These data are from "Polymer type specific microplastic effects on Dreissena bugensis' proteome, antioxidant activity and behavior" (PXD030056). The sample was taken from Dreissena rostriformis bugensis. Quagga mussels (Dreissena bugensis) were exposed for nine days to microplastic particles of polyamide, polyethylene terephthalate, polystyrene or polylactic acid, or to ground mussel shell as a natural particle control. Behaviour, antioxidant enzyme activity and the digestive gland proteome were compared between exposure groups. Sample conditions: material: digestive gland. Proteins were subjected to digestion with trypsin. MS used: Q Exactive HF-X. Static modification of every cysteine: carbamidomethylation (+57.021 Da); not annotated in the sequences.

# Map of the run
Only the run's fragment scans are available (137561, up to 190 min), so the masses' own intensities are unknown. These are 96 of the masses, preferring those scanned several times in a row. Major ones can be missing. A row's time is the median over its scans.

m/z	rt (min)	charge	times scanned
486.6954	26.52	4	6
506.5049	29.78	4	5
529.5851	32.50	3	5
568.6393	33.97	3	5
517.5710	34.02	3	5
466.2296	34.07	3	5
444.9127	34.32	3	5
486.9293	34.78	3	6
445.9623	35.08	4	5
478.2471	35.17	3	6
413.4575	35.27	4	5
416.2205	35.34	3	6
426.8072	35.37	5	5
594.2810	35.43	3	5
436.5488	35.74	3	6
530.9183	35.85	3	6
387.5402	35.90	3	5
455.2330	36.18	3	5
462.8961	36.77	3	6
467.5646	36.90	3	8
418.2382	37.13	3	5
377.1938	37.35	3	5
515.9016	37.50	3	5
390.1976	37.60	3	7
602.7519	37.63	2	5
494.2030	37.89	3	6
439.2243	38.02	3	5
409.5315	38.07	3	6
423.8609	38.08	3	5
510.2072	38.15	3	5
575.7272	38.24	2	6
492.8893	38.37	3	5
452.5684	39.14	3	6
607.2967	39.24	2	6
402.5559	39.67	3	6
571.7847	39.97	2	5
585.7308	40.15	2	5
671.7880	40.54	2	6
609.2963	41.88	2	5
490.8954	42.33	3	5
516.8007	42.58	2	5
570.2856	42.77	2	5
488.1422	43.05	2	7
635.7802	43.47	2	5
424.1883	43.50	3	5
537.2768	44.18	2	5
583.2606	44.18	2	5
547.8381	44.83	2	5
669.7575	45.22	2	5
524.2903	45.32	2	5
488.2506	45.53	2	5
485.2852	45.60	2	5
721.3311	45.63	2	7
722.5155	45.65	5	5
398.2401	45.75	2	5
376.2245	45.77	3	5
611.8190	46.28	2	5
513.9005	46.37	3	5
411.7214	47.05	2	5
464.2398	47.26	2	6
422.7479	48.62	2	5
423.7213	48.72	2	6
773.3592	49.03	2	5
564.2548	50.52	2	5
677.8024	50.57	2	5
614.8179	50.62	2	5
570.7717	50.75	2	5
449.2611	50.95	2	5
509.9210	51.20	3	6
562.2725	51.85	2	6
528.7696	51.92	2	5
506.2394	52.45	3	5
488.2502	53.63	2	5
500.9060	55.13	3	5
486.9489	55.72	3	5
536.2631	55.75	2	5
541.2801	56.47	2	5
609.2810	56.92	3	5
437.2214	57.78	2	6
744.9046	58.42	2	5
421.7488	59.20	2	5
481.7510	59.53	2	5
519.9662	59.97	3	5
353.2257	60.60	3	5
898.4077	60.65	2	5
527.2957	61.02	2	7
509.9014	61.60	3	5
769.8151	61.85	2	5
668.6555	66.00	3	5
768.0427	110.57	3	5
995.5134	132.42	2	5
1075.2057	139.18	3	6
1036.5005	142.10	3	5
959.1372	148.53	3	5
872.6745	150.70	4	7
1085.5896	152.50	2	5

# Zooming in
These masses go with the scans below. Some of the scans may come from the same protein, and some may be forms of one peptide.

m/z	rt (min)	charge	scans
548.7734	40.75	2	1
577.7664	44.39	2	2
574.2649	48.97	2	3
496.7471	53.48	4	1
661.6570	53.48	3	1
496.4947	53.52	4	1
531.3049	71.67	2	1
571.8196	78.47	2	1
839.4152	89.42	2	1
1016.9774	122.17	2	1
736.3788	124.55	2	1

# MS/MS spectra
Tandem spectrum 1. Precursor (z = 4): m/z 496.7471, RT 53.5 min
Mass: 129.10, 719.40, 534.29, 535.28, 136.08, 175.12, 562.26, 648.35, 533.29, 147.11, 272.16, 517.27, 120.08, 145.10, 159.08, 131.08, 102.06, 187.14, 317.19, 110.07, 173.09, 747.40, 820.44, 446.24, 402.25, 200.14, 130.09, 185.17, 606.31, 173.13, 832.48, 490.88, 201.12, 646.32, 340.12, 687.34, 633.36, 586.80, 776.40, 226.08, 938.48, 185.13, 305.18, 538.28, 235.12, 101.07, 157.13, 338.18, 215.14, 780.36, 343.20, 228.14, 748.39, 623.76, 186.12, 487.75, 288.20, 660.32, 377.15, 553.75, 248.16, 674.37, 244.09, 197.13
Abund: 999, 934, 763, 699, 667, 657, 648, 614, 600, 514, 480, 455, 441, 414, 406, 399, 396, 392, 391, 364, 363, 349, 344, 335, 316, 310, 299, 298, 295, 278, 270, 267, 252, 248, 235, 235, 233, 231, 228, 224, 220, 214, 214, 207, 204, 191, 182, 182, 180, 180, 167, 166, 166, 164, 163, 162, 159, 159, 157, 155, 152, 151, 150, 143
Explained peaks: {"imm(E)": 102.06, "imm(H)": 110.07, "y1": 175.12, "a2": 200.14, "b2": 228.14, "y3": 317.19, "y4": 446.24, "y5": 517.27, "b10-17(2+)": 553.75, "b10(2+)": 562.26, "y6": 646.32, "b12-18(2+)": 660.32}
Ranked matches:
1. NLSHEVRDGDLTEAEAAR as its M+1 isotope (90%)
From: Calx-beta domain-containing protein (DPMN_024683, A0A9D4RB55, Dreissena polymorpha)

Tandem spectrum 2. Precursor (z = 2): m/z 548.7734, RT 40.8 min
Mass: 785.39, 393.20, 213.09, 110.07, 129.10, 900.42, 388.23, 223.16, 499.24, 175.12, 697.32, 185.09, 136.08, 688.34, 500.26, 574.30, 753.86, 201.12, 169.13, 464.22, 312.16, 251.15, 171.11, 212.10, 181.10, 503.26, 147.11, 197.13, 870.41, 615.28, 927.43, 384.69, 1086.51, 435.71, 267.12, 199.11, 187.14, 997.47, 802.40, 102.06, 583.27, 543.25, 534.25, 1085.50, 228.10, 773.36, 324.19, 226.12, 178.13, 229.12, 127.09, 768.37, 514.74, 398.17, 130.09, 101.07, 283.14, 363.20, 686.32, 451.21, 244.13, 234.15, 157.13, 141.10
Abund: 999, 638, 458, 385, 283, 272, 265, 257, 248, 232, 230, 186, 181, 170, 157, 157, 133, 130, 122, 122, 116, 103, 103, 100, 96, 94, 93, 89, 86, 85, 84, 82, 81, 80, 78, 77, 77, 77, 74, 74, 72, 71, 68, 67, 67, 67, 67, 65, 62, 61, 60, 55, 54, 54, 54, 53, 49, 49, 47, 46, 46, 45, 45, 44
Explained peaks: {"a2": 169.13, "y1": 175.12, "internal-PD-28": 185.09, "b2": 197.13, "internal-PN": 212.10, "internal-PD": 213.09, "internal-PNA": 283.14, "b3": 312.16, "y8-17(2+)": 384.69, "y4": 388.23, "y8(2+)": 393.20, "internal-DPNA": 398.17, "y10(2+)": 499.24, "y5": 503.26, "y6": 574.30, "y7": 688.34, "y8-17": 768.37, "y8": 785.39, "y9": 900.42, "y10": 997.47}
Ranked matches:
1. VPDPNADGGVR (99%)
From: Calx-beta domain-containing protein (DPMN_024683, A0A9D4RB55, Dreissena polymorpha)

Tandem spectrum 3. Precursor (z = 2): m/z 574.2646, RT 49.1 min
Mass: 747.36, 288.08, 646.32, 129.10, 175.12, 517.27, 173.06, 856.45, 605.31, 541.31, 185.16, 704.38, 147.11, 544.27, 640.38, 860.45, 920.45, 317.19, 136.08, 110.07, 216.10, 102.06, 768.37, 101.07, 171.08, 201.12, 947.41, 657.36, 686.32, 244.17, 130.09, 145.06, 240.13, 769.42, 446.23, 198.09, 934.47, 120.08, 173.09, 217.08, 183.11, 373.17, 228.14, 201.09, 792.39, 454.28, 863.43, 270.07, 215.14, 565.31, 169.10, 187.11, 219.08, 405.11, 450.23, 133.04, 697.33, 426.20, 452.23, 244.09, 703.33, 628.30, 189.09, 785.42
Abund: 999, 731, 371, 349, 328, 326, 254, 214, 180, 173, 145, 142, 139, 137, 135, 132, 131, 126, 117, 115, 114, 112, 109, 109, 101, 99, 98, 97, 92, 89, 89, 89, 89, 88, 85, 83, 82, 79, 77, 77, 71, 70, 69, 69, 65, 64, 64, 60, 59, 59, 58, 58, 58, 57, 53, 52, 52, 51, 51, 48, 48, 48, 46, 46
Explained peaks: {"imm(E)": 102.06, "a2": 145.06, "b2": 173.06, "internal-EA-28": 173.09, "y1": 175.12, "internal-EA": 201.09, "internal-LT": 215.14, "b3-18": 270.07, "b3": 288.08, "y3": 317.19, "y4": 446.23, "y5": 517.27, "y6-18": 628.30, "y6": 646.32, "y7": 747.36, "y8": 860.45}
Ranked matches:
1. DGDLTEAEAAR (99%)
From: Calx-beta domain-containing protein (DPMN_024683, A0A9D4RB55, Dreissena polymorpha)

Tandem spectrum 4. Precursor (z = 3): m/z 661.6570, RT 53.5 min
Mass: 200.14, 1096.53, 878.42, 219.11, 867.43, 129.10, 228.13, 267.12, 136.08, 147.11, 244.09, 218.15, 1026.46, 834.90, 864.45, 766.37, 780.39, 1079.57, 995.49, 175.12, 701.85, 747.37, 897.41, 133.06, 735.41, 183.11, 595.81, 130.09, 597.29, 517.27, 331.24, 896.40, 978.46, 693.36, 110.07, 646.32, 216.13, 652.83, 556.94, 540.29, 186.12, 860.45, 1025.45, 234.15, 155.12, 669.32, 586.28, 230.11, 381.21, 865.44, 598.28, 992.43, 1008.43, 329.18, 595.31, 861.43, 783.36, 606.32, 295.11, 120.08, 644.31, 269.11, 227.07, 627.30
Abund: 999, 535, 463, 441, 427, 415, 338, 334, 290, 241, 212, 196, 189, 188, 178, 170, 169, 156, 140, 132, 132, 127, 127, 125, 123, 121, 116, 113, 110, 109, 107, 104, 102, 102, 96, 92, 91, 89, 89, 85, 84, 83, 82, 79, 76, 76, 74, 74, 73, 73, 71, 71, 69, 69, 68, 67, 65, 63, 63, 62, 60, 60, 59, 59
Compared with scan 3, this peptide measures about 835.43 Da heavier. Shared peaks include that scan's y1, y5, y6, y7 and y8.
Explained peaks: {"imm(H)": 110.07, "y1": 175.12, "a2": 200.14, "b2": 228.13, "y5": 517.27, "y15(3+)": 556.94, "y6": 646.32, "b12(2+)": 669.32, "y13(2+)": 701.85, "y7": 747.37, "y14(2+)": 766.37, "y15(2+)": 834.90, "y8": 860.45, "y16(2+)": 878.42}
Ranked matches:
1. NLSHEVRDGDLTEAEAAR (99%)
From: Calx-beta domain-containing protein (DPMN_024683, A0A9D4RB55, Dreissena polymorpha)

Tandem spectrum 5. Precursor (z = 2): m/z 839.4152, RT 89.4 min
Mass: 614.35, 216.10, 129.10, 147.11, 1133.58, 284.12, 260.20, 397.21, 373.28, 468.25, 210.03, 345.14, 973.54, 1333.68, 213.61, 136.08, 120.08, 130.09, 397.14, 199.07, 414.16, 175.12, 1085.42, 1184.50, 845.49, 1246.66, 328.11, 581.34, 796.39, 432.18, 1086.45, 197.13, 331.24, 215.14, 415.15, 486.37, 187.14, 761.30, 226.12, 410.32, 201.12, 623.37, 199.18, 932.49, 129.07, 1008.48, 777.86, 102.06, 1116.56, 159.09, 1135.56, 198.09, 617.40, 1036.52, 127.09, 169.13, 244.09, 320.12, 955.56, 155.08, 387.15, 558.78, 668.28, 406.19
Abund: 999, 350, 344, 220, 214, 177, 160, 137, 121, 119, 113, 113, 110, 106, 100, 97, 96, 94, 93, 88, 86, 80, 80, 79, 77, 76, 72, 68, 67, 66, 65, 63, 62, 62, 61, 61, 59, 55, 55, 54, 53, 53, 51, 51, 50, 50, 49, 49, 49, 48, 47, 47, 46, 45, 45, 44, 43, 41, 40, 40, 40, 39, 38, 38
Explained peaks: {"imm(E)": 102.06, "y1-18": 129.10, "y1-17": 130.09, "y1": 147.11, "b2-18": 198.09, "b2-17": 199.07, "b2": 216.10, "y2": 260.20, "b3-17": 328.11, "b3": 345.14, "y3": 373.28, "b4-18": 414.16, "b4-17": 415.15, "b4": 432.18, "y4": 486.37, "y9-17(2+)": 558.78, "y5": 617.40, "y7": 845.49, "y8": 973.54, "y9-17": 1116.56, "y9": 1133.58, "y10": 1246.66, "y11": 1333.68}
Ranked matches:
1. TNESLCQNNMIILK (99%)
From: Exportin-1 (DPMN_071396, A0A9D4BW74, Dreissena polymorpha)

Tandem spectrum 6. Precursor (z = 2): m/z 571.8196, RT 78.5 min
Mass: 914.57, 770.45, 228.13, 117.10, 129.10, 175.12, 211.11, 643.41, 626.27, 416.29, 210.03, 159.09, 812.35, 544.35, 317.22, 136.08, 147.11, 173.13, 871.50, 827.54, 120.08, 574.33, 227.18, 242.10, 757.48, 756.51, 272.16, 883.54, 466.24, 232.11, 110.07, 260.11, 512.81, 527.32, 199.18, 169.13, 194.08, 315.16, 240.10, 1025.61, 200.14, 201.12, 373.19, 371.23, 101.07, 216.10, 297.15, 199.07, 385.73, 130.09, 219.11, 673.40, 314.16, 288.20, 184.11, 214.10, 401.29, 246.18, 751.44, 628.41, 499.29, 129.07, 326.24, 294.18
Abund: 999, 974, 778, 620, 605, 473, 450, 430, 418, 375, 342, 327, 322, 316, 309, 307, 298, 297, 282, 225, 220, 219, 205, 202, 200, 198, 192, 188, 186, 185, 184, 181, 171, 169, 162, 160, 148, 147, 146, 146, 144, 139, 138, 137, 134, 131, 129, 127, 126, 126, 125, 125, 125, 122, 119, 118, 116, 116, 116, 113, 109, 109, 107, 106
Explained peaks: {"a1": 101.07, "y1": 175.12, "a2": 232.11, "b2-18": 242.10, "b2": 260.11, "y2": 288.20, "b3": 373.19, "y7(2+)": 385.73, "y5": 574.33, "y6": 673.40, "y7": 770.45, "y8": 883.54}
Ranked matches:
1. QMLPVATNIR (90%)
From: Exportin-1 (DPMN_071396, A0A9D4BW74, Dreissena polymorpha)
Likely co-fragmented peptide: VQSALVQVGLK, 2+, precursor 571.35. Ions: y1 147.11, b2 228.13, b3 315.16, y3 317.22, y4 416.29, b5 499.29, y5 544.35, y6 643.41, y8 827.54, y9 914.57

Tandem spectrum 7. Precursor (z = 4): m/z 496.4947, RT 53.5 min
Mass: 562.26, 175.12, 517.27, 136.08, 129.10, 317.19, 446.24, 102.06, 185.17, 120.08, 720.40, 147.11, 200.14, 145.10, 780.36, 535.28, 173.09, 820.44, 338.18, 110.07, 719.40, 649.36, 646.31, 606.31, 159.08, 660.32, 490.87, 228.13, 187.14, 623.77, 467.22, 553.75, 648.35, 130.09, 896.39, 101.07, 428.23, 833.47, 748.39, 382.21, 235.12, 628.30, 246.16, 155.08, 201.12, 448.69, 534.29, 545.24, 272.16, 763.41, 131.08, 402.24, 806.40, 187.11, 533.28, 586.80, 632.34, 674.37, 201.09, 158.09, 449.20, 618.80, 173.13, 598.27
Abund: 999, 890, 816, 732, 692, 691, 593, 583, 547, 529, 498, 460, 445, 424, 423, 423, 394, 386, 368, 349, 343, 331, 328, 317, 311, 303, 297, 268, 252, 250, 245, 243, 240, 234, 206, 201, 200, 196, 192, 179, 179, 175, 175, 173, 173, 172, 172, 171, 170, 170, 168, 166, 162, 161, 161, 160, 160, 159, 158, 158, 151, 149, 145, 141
Same neutral mass as scan 4, at another charge and at about the same time. Recurring here: that scan's b2, y1, y5 and y6.
Explained peaks: {"imm(E)": 102.06, "imm(H)": 110.07, "y1-17": 158.09, "y1": 175.12, "a2": 200.14, "b2": 228.13, "y2": 246.16, "y3": 317.19, "internal-LSH": 338.18, "y4-18": 428.23, "y4": 446.24, "internal-LSHE": 467.22, "y5": 517.27, "b10-17(2+)": 553.75, "b10(2+)": 562.26, "b11(2+)": 618.80, "y6-18": 628.30, "y6": 646.31, "b12-18(2+)": 660.32}
Ranked matches:
1. NLSHEVRDGDLTEAEAAR (99%)
From: Calx-beta domain-containing protein (DPMN_024683, A0A9D4RB55, Dreissena polymorpha)

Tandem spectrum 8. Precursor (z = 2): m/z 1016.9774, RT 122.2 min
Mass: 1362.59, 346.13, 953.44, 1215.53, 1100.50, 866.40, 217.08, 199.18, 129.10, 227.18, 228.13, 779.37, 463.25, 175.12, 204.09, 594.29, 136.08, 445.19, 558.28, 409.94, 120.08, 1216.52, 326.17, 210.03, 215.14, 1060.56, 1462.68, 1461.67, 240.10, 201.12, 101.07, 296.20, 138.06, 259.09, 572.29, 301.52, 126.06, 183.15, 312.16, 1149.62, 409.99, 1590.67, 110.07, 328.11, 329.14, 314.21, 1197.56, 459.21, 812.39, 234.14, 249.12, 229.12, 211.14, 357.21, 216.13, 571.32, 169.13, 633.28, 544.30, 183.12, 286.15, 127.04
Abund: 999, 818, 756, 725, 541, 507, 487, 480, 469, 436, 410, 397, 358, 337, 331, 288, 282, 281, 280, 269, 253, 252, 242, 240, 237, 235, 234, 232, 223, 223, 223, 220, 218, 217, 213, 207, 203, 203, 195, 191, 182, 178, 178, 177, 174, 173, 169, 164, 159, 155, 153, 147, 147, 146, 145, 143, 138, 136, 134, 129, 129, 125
Explained peaks: {"imm(Q)": 101.07, "imm(F)": 120.08, "y1-18": 129.10, "a2": 199.18, "y2-18": 216.13, "b2": 227.18, "y2": 234.14, "b3-18": 296.20, "b3": 314.21, "internal-SEE-18": 328.11, "internal-SEE": 346.13, "internal-SEEV": 445.19, "internal-LSEE": 459.21, "y4": 463.25, "a5": 544.30, "b5": 572.29, "y5": 594.29, "y7": 779.37, "y8": 866.40, "y9": 953.44, "y10": 1100.50, "y11": 1215.53, "y12": 1362.59, "y13": 1461.67}
Ranked matches:
1. LLSEEVFDFSSGQMTQSK (99%)
From: Exportin-1 (DPMN_071396, A0A9D4BW74, Dreissena polymorpha)

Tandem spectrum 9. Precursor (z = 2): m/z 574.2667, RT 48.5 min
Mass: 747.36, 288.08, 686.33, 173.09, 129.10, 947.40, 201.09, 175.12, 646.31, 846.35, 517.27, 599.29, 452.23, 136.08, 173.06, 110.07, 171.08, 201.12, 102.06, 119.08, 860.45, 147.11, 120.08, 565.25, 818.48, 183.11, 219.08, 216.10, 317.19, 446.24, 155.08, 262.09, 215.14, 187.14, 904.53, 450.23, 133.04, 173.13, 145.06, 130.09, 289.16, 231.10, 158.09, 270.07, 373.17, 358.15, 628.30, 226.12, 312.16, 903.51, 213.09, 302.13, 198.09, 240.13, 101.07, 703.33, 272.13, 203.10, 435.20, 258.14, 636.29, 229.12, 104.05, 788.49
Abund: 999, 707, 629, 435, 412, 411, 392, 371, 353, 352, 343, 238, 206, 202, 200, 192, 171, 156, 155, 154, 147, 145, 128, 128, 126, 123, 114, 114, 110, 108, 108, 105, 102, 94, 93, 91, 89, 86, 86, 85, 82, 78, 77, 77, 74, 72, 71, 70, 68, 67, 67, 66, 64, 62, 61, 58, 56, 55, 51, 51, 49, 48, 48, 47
The same precursor as scan 3. Recurring here: that scan's b3, y1, y3, y4, y5, y6, y7 and y8.
Explained peaks: {"imm(E)": 102.06, "a2": 145.06, "y1-17": 158.09, "b2": 173.06, "y1": 175.12, "b3-18": 270.07, "b3": 288.08, "internal-TEA": 302.13, "y3": 317.19, "y4": 446.24, "y5": 517.27, "y6-18": 628.30, "y6": 646.31, "y7": 747.36, "y8": 860.45}
Ranked matches:
1. DGDLTEAEAAR (99%)
From: Calx-beta domain-containing protein (DPMN_024683, A0A9D4RB55, Dreissena polymorpha)

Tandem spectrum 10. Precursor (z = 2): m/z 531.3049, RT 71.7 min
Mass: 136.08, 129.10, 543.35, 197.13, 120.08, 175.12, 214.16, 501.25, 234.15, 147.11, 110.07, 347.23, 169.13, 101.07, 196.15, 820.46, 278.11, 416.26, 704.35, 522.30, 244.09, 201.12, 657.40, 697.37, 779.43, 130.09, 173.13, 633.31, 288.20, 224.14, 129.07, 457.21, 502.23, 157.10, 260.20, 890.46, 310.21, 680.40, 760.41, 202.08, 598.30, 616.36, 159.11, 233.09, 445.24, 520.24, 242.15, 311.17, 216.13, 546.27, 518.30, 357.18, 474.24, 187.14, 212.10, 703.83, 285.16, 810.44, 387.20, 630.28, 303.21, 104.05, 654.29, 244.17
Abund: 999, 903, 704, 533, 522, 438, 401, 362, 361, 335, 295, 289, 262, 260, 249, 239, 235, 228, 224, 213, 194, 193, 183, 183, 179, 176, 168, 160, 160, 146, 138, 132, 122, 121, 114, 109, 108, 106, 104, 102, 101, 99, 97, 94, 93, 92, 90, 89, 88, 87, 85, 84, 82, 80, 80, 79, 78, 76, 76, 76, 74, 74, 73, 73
Explained peaks: {"a1": 101.07, "y1-18": 129.10, "y1-17": 130.09, "imm(Y)": 136.08, "y1": 147.11, "internal-PV-28": 169.13, "internal-LS-28": 173.13, "internal-PV": 197.13, "internal-LS": 201.12, "internal-NP": 212.10, "a2": 214.16, "y2-18": 216.13, "b2-18": 224.14, "y2": 234.15, "b2": 242.15, "internal-YN": 278.11, "internal-PVL": 310.21, "internal-NPV": 311.17, "y3": 347.23, "b3-18": 387.20, "internal-YNPV": 474.24, "b4-18": 501.25, "b4-17": 502.23, "parent-18(2+)": 522.30, "y5": 543.35, "b5-18": 598.30, "y6": 657.40, "b6-18": 697.37, "b7-18": 810.44, "y7": 820.46}
Ranked matches:
1. QLYNPVLSK (99%)
From: Exportin-1 (DPMN_071396, A0A9D4BW74, Dreissena polymorpha)

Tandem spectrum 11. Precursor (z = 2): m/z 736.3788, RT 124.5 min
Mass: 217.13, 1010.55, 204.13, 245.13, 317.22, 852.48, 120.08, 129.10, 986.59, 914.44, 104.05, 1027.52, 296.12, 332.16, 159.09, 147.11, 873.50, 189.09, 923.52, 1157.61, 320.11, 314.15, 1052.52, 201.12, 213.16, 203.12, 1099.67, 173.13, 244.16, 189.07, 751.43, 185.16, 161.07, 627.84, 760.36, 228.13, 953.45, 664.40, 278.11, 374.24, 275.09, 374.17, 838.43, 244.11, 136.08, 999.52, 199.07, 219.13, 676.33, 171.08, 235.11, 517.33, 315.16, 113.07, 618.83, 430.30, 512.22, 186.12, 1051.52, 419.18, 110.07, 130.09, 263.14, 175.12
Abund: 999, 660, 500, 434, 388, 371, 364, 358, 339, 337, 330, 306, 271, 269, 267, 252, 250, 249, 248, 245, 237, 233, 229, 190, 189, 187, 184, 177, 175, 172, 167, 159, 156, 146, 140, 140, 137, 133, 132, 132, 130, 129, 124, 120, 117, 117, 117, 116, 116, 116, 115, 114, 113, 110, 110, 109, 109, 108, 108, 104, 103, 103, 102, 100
Explained peaks: {"imm(F)": 120.08, "y1-18": 129.10, "y1-17": 130.09, "y1": 147.11, "y2-18": 186.12, "a2": 189.09, "b2-18": 199.07, "y2": 204.13, "b3-18": 296.12, "internal-SPF-18": 314.15, "y3": 317.22, "internal-SPF": 332.16, "y4": 430.30, "y5": 517.33, "y12-18(2+)": 618.83, "y12(2+)": 627.84, "y6": 664.40, "y7": 751.43, "y8": 852.48, "y9": 923.52, "y10": 1010.55, "y11": 1157.61}
Ranked matches:
1. ESPFSATSFSLLGK as its M+1 isotope (99%)
From: Exportin-1 (DPMN_071396, A0A9D4BW74, Dreissena polymorpha)

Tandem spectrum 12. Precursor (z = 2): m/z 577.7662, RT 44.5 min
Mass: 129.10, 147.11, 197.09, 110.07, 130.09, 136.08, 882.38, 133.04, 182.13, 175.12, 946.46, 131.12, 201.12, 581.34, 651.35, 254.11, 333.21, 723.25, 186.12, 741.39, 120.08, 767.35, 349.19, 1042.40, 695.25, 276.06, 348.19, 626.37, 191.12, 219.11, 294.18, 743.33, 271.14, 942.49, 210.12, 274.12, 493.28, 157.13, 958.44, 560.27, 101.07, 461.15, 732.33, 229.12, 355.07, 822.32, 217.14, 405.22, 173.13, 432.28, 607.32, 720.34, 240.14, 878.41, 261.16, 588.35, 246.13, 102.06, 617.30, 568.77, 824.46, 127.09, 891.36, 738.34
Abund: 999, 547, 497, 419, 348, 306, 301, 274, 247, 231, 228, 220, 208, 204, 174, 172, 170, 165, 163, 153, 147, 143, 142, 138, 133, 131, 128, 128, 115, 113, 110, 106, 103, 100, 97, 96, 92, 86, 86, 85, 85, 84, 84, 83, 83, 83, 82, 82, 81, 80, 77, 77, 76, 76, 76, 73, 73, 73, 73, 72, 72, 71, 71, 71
Explained peaks: {"imm(H)": 110.07, "y1-18": 129.10, "y1-17": 130.09, "imm(C(cam))": 133.04, "y1": 147.11, "b2": 197.09, "b3": 254.11, "y3": 333.21, "y4": 432.28, "parent-18(2+)": 568.77, "y6": 626.37, "b7": 723.25, "y7": 741.39, "b8": 822.32, "b9-18": 891.36, "y9": 958.44}
Ranked matches:
1. VN(-nh3)GCDGHVSVK (75%)
From: Calx-beta domain-containing protein (DPMN_024683, A0A9D4RB55, Dreissena polymorpha), if the peptide is right

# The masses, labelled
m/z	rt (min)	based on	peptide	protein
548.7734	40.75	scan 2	VPDPNADGGVR	Calx-beta domain-containing protein (A0A9D4RB55)
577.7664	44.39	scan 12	VN(-nh3)GCDGHVSVK (uncertain)	Calx-beta domain-containing protein (A0A9D4RB55), if the peptide is right
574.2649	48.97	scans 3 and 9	DGDLTEAEAAR	Calx-beta domain-containing protein (A0A9D4RB55)
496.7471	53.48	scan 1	NLSHEVRDGDLTEAEAAR as its M+1 isotope	Calx-beta domain-containing protein (A0A9D4RB55)
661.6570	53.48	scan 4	NLSHEVRDGDLTEAEAAR	Calx-beta domain-containing protein (A0A9D4RB55)
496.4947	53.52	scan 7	NLSHEVRDGDLTEAEAAR	Calx-beta domain-containing protein (A0A9D4RB55)
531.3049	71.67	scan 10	QLYNPVLSK	Exportin-1 (A0A9D4BW74)
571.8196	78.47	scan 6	QMLPVATNIR	Exportin-1 (A0A9D4BW74)
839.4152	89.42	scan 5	TNESLCQNNMIILK	Exportin-1 (A0A9D4BW74)
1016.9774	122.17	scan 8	LLSEEVFDFSSGQMTQSK	Exportin-1 (A0A9D4BW74)
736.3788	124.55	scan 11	ESPFSATSFSLLGK as its M+1 isotope	Exportin-1 (A0A9D4BW74)

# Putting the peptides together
- Scans 1, 2, 3, 4, 7 and 9: 3 peptides of Calx-beta domain-containing protein (DPMN_024683, A0A9D4RB55, Dreissena polymorpha). These scans cover residues 77-87 and 265-282 of its 833 residues. Scan 12 may belong here too.
- Scans 5, 6, 8, 10 and 11: 5 peptides of Exportin-1 (DPMN_071396, A0A9D4BW74, Dreissena polymorpha). These scans cover residues 154-185, 291-300, 378-391 and 400-408 of its 1066 residues.